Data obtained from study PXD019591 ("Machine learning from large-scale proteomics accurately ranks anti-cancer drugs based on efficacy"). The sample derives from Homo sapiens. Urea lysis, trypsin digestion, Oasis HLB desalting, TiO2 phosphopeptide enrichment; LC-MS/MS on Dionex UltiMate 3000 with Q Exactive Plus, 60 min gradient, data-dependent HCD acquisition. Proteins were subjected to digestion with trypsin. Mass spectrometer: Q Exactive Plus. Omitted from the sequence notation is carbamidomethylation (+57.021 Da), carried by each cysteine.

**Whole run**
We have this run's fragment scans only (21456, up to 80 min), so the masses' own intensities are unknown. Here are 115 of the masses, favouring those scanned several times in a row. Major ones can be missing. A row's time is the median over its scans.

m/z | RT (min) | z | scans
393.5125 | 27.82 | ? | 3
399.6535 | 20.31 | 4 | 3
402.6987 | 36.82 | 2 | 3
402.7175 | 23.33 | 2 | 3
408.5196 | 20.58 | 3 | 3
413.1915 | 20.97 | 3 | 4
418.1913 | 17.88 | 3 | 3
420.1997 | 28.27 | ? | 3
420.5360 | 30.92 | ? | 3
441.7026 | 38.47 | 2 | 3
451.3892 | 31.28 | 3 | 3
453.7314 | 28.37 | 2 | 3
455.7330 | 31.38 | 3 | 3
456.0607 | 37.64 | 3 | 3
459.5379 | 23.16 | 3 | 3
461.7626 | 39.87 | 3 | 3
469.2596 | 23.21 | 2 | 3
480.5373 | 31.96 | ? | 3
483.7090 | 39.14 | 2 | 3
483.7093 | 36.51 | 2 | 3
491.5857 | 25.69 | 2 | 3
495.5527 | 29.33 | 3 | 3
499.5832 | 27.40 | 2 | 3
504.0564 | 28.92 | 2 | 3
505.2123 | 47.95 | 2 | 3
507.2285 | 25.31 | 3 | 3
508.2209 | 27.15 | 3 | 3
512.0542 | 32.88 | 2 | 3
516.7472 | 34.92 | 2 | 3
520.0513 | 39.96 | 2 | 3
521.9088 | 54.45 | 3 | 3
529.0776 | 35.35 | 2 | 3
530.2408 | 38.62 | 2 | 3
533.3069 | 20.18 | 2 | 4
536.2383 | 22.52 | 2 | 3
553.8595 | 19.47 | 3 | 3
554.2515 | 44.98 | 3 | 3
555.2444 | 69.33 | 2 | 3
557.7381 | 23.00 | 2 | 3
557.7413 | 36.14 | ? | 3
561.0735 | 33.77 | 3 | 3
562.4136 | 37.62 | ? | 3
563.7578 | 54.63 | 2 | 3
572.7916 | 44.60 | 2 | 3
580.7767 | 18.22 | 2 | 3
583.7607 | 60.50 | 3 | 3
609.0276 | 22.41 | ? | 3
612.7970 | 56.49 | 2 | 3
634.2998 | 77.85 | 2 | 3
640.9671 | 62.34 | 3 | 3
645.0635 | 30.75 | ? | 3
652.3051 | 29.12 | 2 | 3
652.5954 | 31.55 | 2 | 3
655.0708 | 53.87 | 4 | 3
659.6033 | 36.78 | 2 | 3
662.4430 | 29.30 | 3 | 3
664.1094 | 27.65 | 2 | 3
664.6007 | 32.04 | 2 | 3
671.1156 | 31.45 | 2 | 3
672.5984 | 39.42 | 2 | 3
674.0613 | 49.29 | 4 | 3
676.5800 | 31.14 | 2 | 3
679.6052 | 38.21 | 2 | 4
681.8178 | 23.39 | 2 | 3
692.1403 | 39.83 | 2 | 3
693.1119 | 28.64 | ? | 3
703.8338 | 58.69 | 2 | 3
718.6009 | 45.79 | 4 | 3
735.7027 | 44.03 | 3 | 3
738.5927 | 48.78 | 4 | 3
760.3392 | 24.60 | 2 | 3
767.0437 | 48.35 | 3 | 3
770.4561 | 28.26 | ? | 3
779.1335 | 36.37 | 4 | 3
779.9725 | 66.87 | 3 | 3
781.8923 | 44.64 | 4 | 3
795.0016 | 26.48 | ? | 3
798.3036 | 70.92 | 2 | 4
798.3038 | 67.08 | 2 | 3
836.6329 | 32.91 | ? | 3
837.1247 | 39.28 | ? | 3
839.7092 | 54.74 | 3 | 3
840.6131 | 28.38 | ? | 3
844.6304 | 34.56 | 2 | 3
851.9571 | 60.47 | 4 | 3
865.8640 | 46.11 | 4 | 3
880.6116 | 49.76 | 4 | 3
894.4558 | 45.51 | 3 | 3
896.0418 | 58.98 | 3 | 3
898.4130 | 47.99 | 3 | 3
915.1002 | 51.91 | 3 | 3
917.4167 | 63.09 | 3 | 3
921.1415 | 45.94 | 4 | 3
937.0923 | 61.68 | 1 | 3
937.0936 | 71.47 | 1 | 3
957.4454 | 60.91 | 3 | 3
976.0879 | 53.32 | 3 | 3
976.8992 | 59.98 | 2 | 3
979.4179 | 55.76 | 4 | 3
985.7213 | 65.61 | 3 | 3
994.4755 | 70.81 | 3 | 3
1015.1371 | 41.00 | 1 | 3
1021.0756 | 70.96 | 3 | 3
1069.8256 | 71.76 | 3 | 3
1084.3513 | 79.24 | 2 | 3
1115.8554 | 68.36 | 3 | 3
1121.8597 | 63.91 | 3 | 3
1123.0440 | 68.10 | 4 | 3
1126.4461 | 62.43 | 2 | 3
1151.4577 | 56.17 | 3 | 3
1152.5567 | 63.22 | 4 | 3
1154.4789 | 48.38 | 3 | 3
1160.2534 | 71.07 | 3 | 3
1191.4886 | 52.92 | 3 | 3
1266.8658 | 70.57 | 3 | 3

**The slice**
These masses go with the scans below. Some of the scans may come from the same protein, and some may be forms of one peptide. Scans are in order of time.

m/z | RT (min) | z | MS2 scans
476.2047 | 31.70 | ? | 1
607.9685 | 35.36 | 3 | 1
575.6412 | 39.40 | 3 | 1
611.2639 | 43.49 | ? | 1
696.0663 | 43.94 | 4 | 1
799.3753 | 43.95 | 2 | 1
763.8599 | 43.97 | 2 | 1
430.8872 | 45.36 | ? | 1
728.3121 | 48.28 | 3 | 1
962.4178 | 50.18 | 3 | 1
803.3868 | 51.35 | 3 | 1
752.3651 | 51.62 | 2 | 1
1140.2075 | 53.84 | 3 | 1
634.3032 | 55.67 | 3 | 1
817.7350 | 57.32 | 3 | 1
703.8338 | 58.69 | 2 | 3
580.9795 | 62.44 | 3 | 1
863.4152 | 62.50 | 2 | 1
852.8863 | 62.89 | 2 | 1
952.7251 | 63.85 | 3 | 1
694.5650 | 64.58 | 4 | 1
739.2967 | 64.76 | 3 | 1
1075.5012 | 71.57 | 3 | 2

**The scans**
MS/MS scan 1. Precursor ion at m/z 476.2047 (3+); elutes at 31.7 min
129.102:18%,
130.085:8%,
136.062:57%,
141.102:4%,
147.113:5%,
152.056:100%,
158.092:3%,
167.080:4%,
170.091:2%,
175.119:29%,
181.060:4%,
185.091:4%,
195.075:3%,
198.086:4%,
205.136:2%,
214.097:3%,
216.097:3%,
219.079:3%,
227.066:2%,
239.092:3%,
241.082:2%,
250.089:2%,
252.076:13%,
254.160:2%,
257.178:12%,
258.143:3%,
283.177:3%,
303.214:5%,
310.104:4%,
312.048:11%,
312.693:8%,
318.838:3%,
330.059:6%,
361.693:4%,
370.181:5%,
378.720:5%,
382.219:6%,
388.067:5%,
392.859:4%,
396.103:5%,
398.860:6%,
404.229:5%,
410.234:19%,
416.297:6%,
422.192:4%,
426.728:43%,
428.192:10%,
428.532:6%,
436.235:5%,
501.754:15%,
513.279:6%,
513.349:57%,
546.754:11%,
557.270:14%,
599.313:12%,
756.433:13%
Plausible peptides:
  S[+79.9663]QEDMNEPLKR | 99%
Source protein: CLIP-associating protein 2 (CLASP2, O75122)
Peak identities: y1-NH3+ = 158.09, y1+ = 175.12, b2-H3PO4+ = 198.09, y4++ = 257.18, y2+ = 303.21, y5-H2O++ = 312.69, y6++ = 378.72, y3+ = 416.30, y8++ = 501.75, y4+ = 513.35, y9-H2O++ = 557.27, y6+ = 756.43

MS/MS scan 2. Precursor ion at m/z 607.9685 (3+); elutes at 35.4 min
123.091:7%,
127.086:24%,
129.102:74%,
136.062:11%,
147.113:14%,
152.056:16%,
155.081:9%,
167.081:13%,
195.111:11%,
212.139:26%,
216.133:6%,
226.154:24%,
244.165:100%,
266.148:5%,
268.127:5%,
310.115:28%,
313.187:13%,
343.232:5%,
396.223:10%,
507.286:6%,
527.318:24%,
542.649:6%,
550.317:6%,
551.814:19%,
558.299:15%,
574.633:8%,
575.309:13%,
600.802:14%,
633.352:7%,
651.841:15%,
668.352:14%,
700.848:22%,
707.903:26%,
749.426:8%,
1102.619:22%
Plausible peptides:
  KT[+79.9663]PSKPPAQLS[+79.9663]PSVPK | 90%
Source protein: DNA repair protein XRCC1 (XRCC1, P18887)
Peak identities: y1-H2O+ = 129.10, y1+ = 147.11, internal-PP = 195.11, b2-H3PO4+ = 212.14, internal-SK = 216.13, y2-H2O+ = 226.15, y2+ = 244.17, internal-PPA = 266.15, b2+ = 310.12, internal-PSK = 313.19, y3+ = 343.23, b4-H3PO4+ = 396.22, y5+ = 527.32, y11-H3PO4++ = 551.81, p-H3PO4+++ = 575.31, y11++ = 600.80, y14-H3PO4++ = 707.90, y11-H3PO4+ = 1102.62

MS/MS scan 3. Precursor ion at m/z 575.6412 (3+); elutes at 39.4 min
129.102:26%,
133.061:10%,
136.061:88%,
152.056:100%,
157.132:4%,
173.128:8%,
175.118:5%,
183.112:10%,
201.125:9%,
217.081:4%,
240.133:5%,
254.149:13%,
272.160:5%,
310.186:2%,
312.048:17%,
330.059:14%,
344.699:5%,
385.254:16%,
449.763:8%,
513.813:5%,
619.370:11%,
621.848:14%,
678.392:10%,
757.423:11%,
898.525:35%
Plausible peptides:
  ISAISEKPLS[+79.9663]PHPIR | 99%
Source protein: Protein moonraker (KIAA0753, Q2KHM9)
Peak identities: a2+ = 173.13, y1+ = 175.12, b2-H2O+ = 183.11, b2+ = 201.13, b3-H2O+ = 254.15, b3+ = 272.16, y5++ = 310.19, y6-H3PO4++ = 344.70, y3+ = 385.25, y8-H3PO4++ = 449.76, y9-H3PO4++ = 513.81, y5+ = 619.37, b12-H3PO4++ = 621.85, y12-H3PO4++ = 678.39, y14-H3PO4++ = 757.42, y8-H3PO4+ = 898.53

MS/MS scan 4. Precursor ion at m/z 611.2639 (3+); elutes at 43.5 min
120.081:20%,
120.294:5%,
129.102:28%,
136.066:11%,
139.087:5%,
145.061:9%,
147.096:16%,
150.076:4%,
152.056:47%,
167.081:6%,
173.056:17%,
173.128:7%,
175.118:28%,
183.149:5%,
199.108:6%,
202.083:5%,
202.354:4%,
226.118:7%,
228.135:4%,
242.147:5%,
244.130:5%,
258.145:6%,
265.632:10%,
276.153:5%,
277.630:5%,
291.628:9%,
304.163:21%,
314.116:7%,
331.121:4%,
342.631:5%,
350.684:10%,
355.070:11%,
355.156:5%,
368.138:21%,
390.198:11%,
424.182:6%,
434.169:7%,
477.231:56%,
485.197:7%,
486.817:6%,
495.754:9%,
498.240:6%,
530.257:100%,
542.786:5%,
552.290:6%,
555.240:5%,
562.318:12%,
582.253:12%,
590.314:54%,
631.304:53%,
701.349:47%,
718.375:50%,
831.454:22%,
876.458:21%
Plausible peptides:
  DGDKS[+79.9663]PM[+15.9949]SSLQISNEK | 85%
  DGDKSPM[+15.9949]S[+79.9663]SLQISNEK | 10%
The site of the modification is ambiguous.
Source protein: Death domain-associated protein 6 (DAXX, Q9UER7)
Peak identities for the first candidate: y1-H2O+ = 129.10, a2+ = 145.06, b2+ = 173.06, y2-H2O+ = 258.15, y2+ = 276.15, b6-H3PO4++ = 291.63, y6-H2O++ = 350.68, y3+ = 390.20, y4+ = 477.23, b5-H3PO4+ = 485.20, b6-H3PO4+ = 582.25, y5+ = 590.31, y6-NH3+ = 701.35, y6+ = 718.38, y7+ = 831.45

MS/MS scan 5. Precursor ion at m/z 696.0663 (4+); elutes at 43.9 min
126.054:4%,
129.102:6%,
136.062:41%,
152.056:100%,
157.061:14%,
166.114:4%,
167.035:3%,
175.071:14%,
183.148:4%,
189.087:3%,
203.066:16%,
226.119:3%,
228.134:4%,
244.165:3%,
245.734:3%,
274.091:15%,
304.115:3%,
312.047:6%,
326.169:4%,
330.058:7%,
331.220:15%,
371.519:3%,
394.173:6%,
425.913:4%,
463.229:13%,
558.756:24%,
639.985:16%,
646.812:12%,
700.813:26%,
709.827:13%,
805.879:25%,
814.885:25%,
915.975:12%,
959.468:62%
Plausible peptides:
  SDTPEVHPPLPISQS[+79.9663]PENESNDRR | 75%
  SDTPEVHPPLPIS[+79.9663]QSPENESNDRR | 15%
The site of the modification is ambiguous.
Source protein: Histone-lysine N-methyltransferase 2A (KMT2A, Q03164)
Peak identities for the first candidate: y2++ = 166.11, a2+ = 175.07, b2+ = 203.07, b3+ = 304.12, internal-PEV = 326.17, y2+ = 331.22, internal-PEVH = 463.23, y9++ = 558.76, y12-H3PO4++ = 700.81, y14-H3PO4++ = 805.88, y17-H3PO4++ = 959.47

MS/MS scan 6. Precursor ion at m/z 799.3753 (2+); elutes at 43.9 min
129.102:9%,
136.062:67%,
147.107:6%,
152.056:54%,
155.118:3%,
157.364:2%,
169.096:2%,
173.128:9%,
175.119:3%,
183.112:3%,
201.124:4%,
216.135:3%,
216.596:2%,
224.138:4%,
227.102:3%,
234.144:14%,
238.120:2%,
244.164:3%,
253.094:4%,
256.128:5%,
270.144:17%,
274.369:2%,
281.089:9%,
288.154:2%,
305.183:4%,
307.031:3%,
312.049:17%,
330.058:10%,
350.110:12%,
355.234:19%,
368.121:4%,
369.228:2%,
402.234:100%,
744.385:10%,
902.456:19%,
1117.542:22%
Plausible peptides:
  S[+79.9663]ISLSQSAENVPASK | 80%
  SIS[+79.9663]LSQSAENVPASK | 15%
The site of the modification is ambiguous.
Source protein: Guanine nucleotide exchange factor subunit RIC1 (RIC1, Q4ADV7)
Peak identities for the first candidate: y1-H2O+ = 129.10, internal-PA = 169.10, internal-IS-CO = 173.13, b2-H3PO4+ = 183.11, internal-IS = 201.12, y2-H2O+ = 216.14, y2+ = 234.14, internal-PAS-H2O = 238.12, a2+ = 253.09, internal-PAS = 256.13, b3-H3PO4+ = 270.14, b2+ = 281.09, y3-NH3+ = 288.15, y3+ = 305.18, b3-H2O+ = 350.11, b3+ = 368.12, y4+ = 402.23, y7+ = 744.39, y9+ = 902.46, y11+ = 1117.54

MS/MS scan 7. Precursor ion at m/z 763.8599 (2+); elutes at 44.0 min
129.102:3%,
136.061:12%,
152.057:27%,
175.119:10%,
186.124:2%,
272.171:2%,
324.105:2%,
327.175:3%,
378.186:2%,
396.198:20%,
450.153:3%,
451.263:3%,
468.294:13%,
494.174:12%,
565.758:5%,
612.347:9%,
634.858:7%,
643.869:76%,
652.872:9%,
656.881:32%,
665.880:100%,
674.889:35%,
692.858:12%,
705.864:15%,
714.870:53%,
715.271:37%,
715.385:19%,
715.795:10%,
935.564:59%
Plausible peptides:
  RS[+79.9663]TS[+79.9663]PIIGSPPVR | 85%
  RST[+79.9663]S[+79.9663]PIIGSPPVR | 15%
The site of the modification is ambiguous.
Source protein: Protein PAT1 homolog 1 (PATL1, Q86TB9)
Peak identities for the first candidate: y1+ = 175.12, b2+ = 324.11, b3-H3PO4+ = 327.18, y4-NH3+ = 451.26, y4+ = 468.29, b4-H3PO4+ = 494.17, y6+ = 612.35, p-H3PO4++ = 714.87, y9+ = 935.56

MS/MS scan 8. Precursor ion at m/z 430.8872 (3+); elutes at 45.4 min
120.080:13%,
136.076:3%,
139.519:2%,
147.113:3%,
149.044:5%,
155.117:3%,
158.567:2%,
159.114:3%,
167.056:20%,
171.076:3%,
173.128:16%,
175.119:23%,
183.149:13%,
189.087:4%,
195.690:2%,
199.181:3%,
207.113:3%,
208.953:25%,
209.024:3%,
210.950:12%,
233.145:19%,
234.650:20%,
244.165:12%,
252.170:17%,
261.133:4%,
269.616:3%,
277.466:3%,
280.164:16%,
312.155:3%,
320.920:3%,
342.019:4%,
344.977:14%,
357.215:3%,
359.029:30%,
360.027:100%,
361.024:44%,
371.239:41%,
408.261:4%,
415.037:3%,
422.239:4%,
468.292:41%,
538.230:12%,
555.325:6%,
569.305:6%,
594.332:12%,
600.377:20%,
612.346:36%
Relative to scan 7, this peptide measures about 236.07 Da lighter. Shared peaks include that scan's y1+, y4+ and y6+.
Plausible peptides:
  STS[+79.9663]PIIGSPPVR | 95%
Source protein: Protein PAT1 homolog 1 (PATL1, Q86TB9)
Peak identities: b2-H2O+ = 171.08, y1+ = 175.12, b2+ = 189.09, y4++ = 234.65, y3+ = 371.24, y4+ = 468.29, y5+ = 555.33, y6-H2O+ = 594.33, y6+ = 612.35

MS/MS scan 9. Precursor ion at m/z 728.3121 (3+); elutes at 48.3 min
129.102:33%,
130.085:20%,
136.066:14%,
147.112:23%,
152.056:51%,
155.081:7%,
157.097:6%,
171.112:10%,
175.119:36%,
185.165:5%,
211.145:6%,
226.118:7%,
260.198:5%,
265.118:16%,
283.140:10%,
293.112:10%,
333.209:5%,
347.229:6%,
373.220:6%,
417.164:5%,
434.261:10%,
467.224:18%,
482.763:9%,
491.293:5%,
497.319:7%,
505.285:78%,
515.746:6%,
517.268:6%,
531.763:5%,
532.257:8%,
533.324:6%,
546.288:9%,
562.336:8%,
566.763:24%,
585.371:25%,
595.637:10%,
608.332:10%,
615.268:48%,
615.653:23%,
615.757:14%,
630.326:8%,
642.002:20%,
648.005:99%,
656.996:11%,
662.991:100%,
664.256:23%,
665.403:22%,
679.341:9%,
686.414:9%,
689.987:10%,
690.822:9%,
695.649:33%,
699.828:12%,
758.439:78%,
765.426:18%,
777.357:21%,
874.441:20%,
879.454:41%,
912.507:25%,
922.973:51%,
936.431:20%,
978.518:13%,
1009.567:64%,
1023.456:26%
Plausible peptides:
  S[+79.9663]DVFRDSFSHS[+79.9663]PGAVSSLK | 70%
  SDVFRDS[+79.9663]FSHS[+79.9663]PGAVSSLK | 15%
  SDVFRDSFS[+79.9663]HS[+79.9663]PGAVSSLK | 5%
The site of the modification is ambiguous.
Source protein: WD repeat and coiled-coil-containing protein (WDCP, Q9H6R7)
Peak identities for the first candidate: y1-H2O+ = 129.10, y1-NH3+ = 130.09, y1+ = 147.11, internal-PGA = 226.12, y2+ = 260.20, y3+ = 347.23, y4+ = 434.26, y10-H3PO4++ = 482.76, y5+ = 533.32, y11-NH3++ = 566.76, b11-H3PO4++ = 664.26, p-H3PO4+++ = 695.65, y8+ = 758.44, b8-H3PO4+ = 936.43, b9-H3PO4+ = 1023.46

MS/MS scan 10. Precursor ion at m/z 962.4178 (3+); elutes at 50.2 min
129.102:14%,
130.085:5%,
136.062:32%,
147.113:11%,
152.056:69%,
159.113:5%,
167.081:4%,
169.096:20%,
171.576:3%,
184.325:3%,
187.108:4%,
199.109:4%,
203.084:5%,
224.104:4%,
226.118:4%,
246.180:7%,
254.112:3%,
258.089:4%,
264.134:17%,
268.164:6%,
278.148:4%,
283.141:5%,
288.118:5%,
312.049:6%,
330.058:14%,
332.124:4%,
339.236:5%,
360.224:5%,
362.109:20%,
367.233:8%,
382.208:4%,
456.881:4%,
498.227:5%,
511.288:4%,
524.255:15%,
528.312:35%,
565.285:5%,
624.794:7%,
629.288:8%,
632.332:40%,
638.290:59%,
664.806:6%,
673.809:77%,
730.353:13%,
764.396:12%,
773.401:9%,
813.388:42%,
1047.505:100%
Plausible peptides:
  MAES[+79.9663]PCSPSGQ[+0.9840]QPPSPPSPDELPANVK | 35%
  MAES[+79.9663]PCSPSGQQ[+0.9840]PPSPPSPDELPANVK | 25%
  MAES[+79.9663]PCSPSGQQPPSPPSPDELPANVK with an M+1 precursor | 10%
  MAESPCS[+79.9663]PSGQQPPSPPSPDELPANVK with an M+1 precursor | 5%
Source protein: Protein scribble homolog (SCRIB, Q14160), if the peptide is right
Peak identities for the first candidate: y1-H2O+ = 129.10, y1-NH3+ = 130.09, y1+ = 147.11, b2+ = 203.08, y2+ = 246.18, b3+ = 332.12, y3+ = 360.22, y5-NH3+ = 511.29, y5+ = 528.31, y12++ = 632.33

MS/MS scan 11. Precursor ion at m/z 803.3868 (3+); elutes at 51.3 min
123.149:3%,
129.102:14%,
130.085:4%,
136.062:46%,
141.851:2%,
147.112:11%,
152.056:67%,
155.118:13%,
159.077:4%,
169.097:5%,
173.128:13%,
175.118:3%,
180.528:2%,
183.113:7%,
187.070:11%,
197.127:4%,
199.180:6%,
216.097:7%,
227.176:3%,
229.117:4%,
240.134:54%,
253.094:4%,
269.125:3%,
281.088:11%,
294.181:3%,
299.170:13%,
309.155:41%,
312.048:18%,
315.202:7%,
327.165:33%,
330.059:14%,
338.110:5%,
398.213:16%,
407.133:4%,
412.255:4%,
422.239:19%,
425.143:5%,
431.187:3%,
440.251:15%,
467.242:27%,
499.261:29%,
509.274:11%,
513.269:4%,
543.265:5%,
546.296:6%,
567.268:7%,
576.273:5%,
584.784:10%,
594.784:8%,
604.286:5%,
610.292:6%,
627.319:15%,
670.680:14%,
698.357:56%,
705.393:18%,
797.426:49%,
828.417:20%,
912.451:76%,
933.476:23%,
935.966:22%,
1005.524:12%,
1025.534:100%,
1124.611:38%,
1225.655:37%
Plausible peptides:
  S[+79.9663]LGSLSQGSTNATVLDVAQTGGHK | 99%
Source protein: Rap guanine nucleotide exchange factor 2 (RAPGEF2, Q9Y4G8)
Peak identities: y1-H2O+ = 129.10, y1-NH3+ = 130.09, y1+ = 147.11, internal-TG = 159.08, b2-H3PO4+ = 183.11, internal-SQ = 216.10, internal-LD = 229.12, b3-H3PO4+ = 240.13, a2+ = 253.09, b2+ = 281.09, internal-VAQ = 299.17, b4-H3PO4+ = 327.17, b3+ = 338.11, y4+ = 398.21, b4-H2O+ = 407.13, b4+ = 425.14, b5-H3PO4+ = 440.25, y5+ = 499.26, y10++ = 513.27, y6-NH3+ = 610.29, y6+ = 627.32, y7+ = 698.36, y8+ = 797.43, y17++ = 828.42, y9+ = 912.45, y19++ = 935.97, y10+ = 1025.53, y11+ = 1124.61, y12+ = 1225.66

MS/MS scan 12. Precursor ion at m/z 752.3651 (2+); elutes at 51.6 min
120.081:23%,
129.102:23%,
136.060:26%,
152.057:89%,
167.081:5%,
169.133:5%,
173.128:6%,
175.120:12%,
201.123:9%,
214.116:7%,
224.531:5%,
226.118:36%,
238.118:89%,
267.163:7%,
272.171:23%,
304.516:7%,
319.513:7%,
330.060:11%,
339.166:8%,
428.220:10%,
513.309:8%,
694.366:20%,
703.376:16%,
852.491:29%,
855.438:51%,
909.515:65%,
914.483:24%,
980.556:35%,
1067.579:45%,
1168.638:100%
Plausible peptides:
  S[+79.9663]PATSAGPELAGLPR | 99%
Source protein: RNA-binding protein MEX3A (MEX3A, A1L020)
Peak identities: b2-H3PO4+ = 167.08, y1+ = 175.12, internal-AGP = 226.12, b3-H3PO4+ = 238.12, y2+ = 272.17, b4-H3PO4+ = 339.17, y5+ = 513.31, p-H3PO4++ = 703.38, y8+ = 852.49, y9+ = 909.52, y10+ = 980.56, y11+ = 1067.58, y12+ = 1168.64

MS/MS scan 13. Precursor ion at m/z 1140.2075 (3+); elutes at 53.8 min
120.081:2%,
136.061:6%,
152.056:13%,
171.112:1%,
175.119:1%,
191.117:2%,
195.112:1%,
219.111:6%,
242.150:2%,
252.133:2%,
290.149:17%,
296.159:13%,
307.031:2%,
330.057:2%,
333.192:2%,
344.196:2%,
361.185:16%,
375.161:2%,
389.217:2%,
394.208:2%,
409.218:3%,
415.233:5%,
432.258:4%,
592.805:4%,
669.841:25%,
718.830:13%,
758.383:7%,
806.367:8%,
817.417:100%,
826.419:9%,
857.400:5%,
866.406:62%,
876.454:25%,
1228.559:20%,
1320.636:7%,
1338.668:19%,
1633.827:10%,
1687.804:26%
Plausible peptides:
  AFAAVPTSHPPEDAPAQPPTPGPAAS[+79.9663]PEQLSFR | 90%
Source protein: Protein scribble homolog (SCRIB, Q14160)
Peak identities: immonium F = 120.08, internal-AV = 171.11, y1+ = 175.12, a2+ = 191.12, internal-PP = 195.11, b2+ = 219.11, internal-QL = 242.15, internal-PGP = 252.13, b3+ = 290.15, internal-PPT = 296.16, a4+ = 333.19, b4+ = 361.19, internal-FAAV = 389.22, internal-PAQP = 394.21, y3+ = 409.22, y11-H3PO4++ = 592.81, y13-H3PO4++ = 669.84, y13++ = 718.83, y16-H3PO4++ = 817.42, y16-H2O++ = 857.40, y16++ = 866.41, y7+ = 876.45, y13-H3PO4+ = 1338.67, y16-H3PO4+ = 1633.83, b17+ = 1687.80

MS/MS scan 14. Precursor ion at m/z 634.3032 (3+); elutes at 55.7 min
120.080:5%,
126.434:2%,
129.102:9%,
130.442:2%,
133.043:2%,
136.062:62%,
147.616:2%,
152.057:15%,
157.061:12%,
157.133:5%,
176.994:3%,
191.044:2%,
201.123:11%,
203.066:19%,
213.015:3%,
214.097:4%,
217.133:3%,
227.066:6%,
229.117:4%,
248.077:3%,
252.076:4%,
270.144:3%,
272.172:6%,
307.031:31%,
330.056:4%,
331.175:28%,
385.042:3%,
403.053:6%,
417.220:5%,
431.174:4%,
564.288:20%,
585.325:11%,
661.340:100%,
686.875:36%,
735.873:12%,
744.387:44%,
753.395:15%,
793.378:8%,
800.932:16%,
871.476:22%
Plausible peptides:
  SDLDYIRS[+79.9663]PLPFQNR | 99%
Source protein: A-kinase anchor protein 9 (AKAP9, Q99996)
Peak identities: immonium F = 120.08, internal-DL-CO = 201.12, b2+ = 203.07, internal-DL = 229.12, y5++ = 331.18, y3+ = 417.22, b4+ = 431.17, y4+ = 564.29, y5+ = 661.34, y11-H3PO4++ = 686.88, y11++ = 735.87, y12-H3PO4++ = 744.39, y12++ = 793.38, y13-H3PO4++ = 800.93, y7+ = 871.48

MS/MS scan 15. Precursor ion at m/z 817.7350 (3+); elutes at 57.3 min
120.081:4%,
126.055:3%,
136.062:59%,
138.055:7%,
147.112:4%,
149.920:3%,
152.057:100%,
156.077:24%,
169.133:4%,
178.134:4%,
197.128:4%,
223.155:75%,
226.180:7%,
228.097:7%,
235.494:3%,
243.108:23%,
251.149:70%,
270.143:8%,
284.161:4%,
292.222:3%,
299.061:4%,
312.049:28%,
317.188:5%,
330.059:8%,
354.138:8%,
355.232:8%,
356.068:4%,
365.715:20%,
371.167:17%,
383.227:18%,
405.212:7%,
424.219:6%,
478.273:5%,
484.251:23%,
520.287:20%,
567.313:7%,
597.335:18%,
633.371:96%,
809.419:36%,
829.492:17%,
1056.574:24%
Plausible peptides:
  HIPTALPVSGTLS[+79.9663]SSNPDLLQSH | 35%
  HIPTALPVSGTLSS[+79.9663]SNPDLLQSH | 30%
  HIPTALPVSGTLSSS[+79.9663]NPDLLQSH | 15%
  HIPTALPVS[+79.9663]GTLSSSNPDLLQSH | 10%
The site of the modification is ambiguous.
Source protein: Rap guanine nucleotide exchange factor 2 (RAPGEF2, Q9Y4G8)
Peak identities for the first candidate: y1+ = 156.08, internal-PV-CO = 169.13, internal-PV = 197.13, a2+ = 223.16, y2+ = 243.11, b2+ = 251.15, internal-PTA = 270.14, internal-PVS = 284.16, b6++ = 317.19, y3-NH3+ = 354.14, internal-LLQ = 355.23, b7++ = 365.72, y3+ = 371.17, internal-IPTA = 383.23, y7++ = 405.21, b10-H2O++ = 478.27, y4+ = 484.25, b5+ = 520.29, internal-PDLLQ = 567.31, y5+ = 597.34, b6+ = 633.37, y7+ = 809.42, b8+ = 829.49, b11-H2O+ = 1056.57

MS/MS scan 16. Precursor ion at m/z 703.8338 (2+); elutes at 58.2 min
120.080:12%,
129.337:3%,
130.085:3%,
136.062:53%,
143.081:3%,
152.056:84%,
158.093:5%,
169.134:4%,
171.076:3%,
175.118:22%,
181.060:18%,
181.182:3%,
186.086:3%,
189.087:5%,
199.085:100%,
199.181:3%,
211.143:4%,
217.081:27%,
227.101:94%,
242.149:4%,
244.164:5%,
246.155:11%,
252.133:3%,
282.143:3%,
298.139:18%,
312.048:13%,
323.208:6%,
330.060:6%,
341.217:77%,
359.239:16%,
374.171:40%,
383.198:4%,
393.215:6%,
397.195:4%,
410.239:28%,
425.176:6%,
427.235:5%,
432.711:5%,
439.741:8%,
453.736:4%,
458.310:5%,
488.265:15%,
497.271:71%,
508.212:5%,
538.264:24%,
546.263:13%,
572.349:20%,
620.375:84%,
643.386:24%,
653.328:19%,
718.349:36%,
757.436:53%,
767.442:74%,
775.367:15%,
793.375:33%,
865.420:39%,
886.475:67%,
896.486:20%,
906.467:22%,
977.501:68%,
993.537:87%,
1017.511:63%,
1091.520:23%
Plausible peptides:
  ESVPEFPLS[+79.9663]PPK | 99%
Source protein: Stathmin (STMN1, P16949)
Peak identities: immonium F = 120.08, y1-NH3+ = 130.09, a2+ = 189.09, b2+ = 217.08, y2+ = 244.16, b3-H2O+ = 298.14, y3-H2O+ = 323.21, y3+ = 341.22, internal-PEF = 374.17, y4-H3PO4+ = 410.24, y9-H3PO4++ = 497.27, y4+ = 508.21, y9++ = 546.26, y6-H3PO4+ = 620.38, y6+ = 718.35, y7-H3PO4+ = 767.44, y7+ = 865.42, y8-H3PO4+ = 896.49, y9-H3PO4+ = 993.54, y9+ = 1091.52

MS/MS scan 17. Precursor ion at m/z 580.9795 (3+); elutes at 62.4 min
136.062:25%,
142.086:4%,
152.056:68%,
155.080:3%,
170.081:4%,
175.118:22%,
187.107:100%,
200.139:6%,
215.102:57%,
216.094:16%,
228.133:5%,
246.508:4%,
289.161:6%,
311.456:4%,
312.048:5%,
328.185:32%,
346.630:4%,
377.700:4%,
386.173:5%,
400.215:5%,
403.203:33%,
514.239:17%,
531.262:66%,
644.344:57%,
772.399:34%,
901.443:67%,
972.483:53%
Plausible peptides:
  DVILTNLAEQLQNNR | 99%
Source protein: Probable E3 ubiquitin-protein ligase HECTD4 (HECTD4, Q9Y4D8)
Peak identities: y1+ = 175.12, a2+ = 187.11, internal-NL-CO = 200.14, b2+ = 215.10, internal-NL = 228.13, y2+ = 289.16, b3+ = 328.19, y3-NH3+ = 386.17, internal-TNLA = 400.22, y3+ = 403.20, y4-NH3+ = 514.24, y4+ = 531.26, y5+ = 644.34, y6+ = 772.40, y7+ = 901.44, y8+ = 972.48

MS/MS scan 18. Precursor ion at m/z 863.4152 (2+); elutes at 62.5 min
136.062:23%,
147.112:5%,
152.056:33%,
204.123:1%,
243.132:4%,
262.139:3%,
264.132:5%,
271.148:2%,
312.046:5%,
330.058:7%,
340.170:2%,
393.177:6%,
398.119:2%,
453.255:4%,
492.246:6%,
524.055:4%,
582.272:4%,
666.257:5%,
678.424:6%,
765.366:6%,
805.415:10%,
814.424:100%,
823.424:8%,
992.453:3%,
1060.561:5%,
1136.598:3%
Plausible peptides:
  RNS[+79.9663]LDQVVLEVMDK | 99%
Source protein: Protein TESPA1 (TESPA1, A2RU30)
Peak identities: y1+ = 147.11, internal-LE = 243.13, y2+ = 262.14, b2+ = 271.15, b3-H3PO4+ = 340.17, y3+ = 393.18, b4-H3PO4+ = 453.26, y4+ = 492.25, b5+ = 666.26, p-H3PO4++ = 814.42, b8+ = 992.45, y9+ = 1060.56, b10-H3PO4+ = 1136.60

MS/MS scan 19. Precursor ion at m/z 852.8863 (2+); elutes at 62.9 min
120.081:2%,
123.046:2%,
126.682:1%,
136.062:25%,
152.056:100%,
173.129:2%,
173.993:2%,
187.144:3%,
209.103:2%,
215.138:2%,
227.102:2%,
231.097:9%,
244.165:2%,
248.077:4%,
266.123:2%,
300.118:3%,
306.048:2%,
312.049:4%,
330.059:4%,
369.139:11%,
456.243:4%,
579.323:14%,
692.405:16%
Plausible peptides:
  AHGLSLIPSTGLCS[+79.9663]PD | 75%
  AHGLSLIPS[+79.9663]TGLCSPD | 10%
  AHGLSLIPST[+79.9663]GLCSPD | 5%
The site of the modification is ambiguous.
Source protein: Microphthalmia-associated transcription factor (MITF, O75030)
Peak identities for the first candidate: b2+ = 209.10, y2+ = 231.10, b3+ = 266.12, y3-H3PO4+ = 300.12, internal-PSTGL = 456.24, b6+ = 579.32, b7+ = 692.41

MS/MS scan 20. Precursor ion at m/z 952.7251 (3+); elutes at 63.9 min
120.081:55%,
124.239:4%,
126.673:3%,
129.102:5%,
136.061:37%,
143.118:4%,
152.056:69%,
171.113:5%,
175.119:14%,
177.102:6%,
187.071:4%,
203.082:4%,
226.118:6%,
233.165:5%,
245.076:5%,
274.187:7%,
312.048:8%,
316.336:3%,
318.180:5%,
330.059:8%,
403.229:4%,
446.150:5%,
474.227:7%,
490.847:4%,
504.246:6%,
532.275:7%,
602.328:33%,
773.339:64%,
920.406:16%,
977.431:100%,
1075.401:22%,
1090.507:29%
Plausible peptides:
  AVFGESGGGGGSGEDEQFLGFGS[+79.9663]DEEVR | 90%
Source protein: Histone-lysine N-methyltransferase 2A (KMT2A, Q03164)
Peak identities: immonium F = 120.08, a2+ = 143.12, b2+ = 171.11, y1+ = 175.12, internal-GE = 187.07, internal-ED = 245.08, y2+ = 274.19, b3+ = 318.18, y3+ = 403.23, b5+ = 504.25, y4+ = 532.28, y7-H3PO4+ = 773.34, y8-H3PO4+ = 920.41, y9-H3PO4+ = 977.43, y9+ = 1075.40, y10-H3PO4+ = 1090.51

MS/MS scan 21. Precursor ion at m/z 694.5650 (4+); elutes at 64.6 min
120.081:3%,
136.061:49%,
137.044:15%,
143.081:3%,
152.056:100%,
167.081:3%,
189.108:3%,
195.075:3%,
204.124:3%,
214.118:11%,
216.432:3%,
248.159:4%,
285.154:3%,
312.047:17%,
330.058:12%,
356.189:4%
Plausible peptides:
  AAAAAAAATM[+15.9949]ALAAPSS[+79.9663]PTPES[+79.9663]PTMLTK | 20%
  AAAAAAAATM[+15.9949]ALAAPSSPT[+79.9663]PES[+79.9663]PTMLTK | 10%
  AAAAAAAATM[+15.9949]ALAAPSS[+79.9663]PT[+79.9663]PESPTMLTK | 5%
  AAAAAAAATM[+15.9949]ALAAPS[+79.9663]SPTPES[+79.9663]PTMLTK | 5%
The site of the modification is ambiguous.
Source protein: Inner centromere protein (INCENP, Q9NQS7), if the peptide is right
Peak identities for the first candidate: b2+ = 143.08, b3+ = 214.12, y2+ = 248.16, b4+ = 285.15, b5+ = 356.19

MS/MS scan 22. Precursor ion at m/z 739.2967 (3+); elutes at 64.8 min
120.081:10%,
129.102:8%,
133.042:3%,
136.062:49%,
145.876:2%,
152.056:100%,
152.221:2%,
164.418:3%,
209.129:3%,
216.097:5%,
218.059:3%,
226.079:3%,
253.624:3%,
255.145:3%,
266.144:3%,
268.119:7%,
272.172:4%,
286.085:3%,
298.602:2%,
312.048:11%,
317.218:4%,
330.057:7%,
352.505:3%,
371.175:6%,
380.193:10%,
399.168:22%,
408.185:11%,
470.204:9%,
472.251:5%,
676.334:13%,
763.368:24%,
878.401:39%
Plausible peptides:
  [-17.0265]-QNS[+79.9663]LGCIGECGVDSGFEAPR | 90%
Source protein: RNA-binding protein MEX3A (MEX3A, A1L020)
Peak identities: immonium F = 120.08, immonium C(cam) = 133.04, b2+ = 226.08, y2-NH3+ = 255.15, y2+ = 272.17, b4-H3PO4+ = 408.19, y4+ = 472.25, y6+ = 676.33, y7+ = 763.37, y8+ = 878.40

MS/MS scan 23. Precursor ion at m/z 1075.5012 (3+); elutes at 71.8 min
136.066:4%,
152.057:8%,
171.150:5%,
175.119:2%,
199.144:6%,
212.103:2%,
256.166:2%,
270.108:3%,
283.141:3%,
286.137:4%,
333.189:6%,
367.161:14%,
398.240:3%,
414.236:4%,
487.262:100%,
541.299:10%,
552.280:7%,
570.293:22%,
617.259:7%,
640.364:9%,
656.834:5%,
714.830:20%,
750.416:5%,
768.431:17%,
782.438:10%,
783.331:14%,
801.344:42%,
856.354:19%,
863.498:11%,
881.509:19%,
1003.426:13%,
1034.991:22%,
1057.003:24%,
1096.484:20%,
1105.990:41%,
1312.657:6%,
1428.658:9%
Plausible peptides: no reliable match

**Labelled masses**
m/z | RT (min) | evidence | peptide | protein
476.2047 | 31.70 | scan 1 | S[+79.9663]QEDMNEPLKR | CLASP2
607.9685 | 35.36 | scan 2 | KT[+79.9663]PSKPPAQLS[+79.9663]PSVPK | XRCC1
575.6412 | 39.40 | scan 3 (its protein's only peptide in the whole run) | ISAISEKPLS[+79.9663]PHPIR | KIAA0753 (rests on one peptide)
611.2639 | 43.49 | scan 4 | DGDKS[+79.9663]PM[+15.9949]SSLQISNEK (site uncertain) | DAXX
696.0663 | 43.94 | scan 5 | SDTPEVHPPLPISQS[+79.9663]PENESNDRR (site uncertain) | KMT2A
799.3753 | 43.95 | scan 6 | S[+79.9663]ISLSQSAENVPASK (site uncertain) | RIC1
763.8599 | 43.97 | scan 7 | RS[+79.9663]TS[+79.9663]PIIGSPPVR (site uncertain) | PATL1
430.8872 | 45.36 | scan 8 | STS[+79.9663]PIIGSPPVR | PATL1
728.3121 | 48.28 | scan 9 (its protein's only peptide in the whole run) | S[+79.9663]DVFRDSFSHS[+79.9663]PGAVSSLK (site uncertain) | WDCP (rests on one peptide)
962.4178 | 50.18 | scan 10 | MAES[+79.9663]PCSPSGQ[+0.9840]QPPSPPSPDELPANVK (only a guess) | SCRIB, if the peptide is right
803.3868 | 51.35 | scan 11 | S[+79.9663]LGSLSQGSTNATVLDVAQTGGHK | RAPGEF2
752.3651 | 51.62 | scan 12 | S[+79.9663]PATSAGPELAGLPR | MEX3A
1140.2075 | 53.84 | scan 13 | AFAAVPTSHPPEDAPAQPPTPGPAAS[+79.9663]PEQLSFR | SCRIB
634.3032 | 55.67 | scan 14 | SDLDYIRS[+79.9663]PLPFQNR | AKAP9
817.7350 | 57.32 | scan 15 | HIPTALPVSGTLS[+79.9663]SSNPDLLQSH (site uncertain) | RAPGEF2
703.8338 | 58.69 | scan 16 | ESVPEFPLS[+79.9663]PPK | STMN1
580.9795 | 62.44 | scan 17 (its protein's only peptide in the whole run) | DVILTNLAEQLQNNR | HECTD4 (rests on one peptide)
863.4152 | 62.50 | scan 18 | RNS[+79.9663]LDQVVLEVMDK | TESPA1
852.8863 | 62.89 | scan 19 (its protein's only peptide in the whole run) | AHGLSLIPSTGLCS[+79.9663]PD (site uncertain) | MITF (rests on one peptide)
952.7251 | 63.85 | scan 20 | AVFGESGGGGGSGEDEQFLGFGS[+79.9663]DEEVR | KMT2A
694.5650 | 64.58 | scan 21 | AAAAAAAATM[+15.9949]ALAAPSS[+79.9663]PTPES[+79.9663]PTMLTK (only a guess) | INCENP, if the peptide is right
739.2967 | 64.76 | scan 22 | [-17.0265]-QNS[+79.9663]LGCIGECGVDSGFEAPR | MEX3A
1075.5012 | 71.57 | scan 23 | no label | -

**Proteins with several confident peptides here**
- Scans 5 and 20: 2 peptides of Histone-lysine N-methyltransferase 2A (KMT2A, Q03164). These scans cover residues 131-158 and 504-527 of its 3969 residues.
- Scans 7 and 8: 2 peptides of Protein PAT1 homolog 1 (PATL1, Q86TB9). These scans cover residues 176-188 of its 770 residues.
- Scans 11 and 15: 2 peptides of Rap guanine nucleotide exchange factor 2 (RAPGEF2, Q9Y4G8). These scans cover residues 571-593 and 930-953 of its 1499 residues.
- Scans 12 and 22: 2 peptides of RNA-binding protein MEX3A (MEX3A, A1L020). These scans cover residues 336-355 and 428-442 of its 520 residues.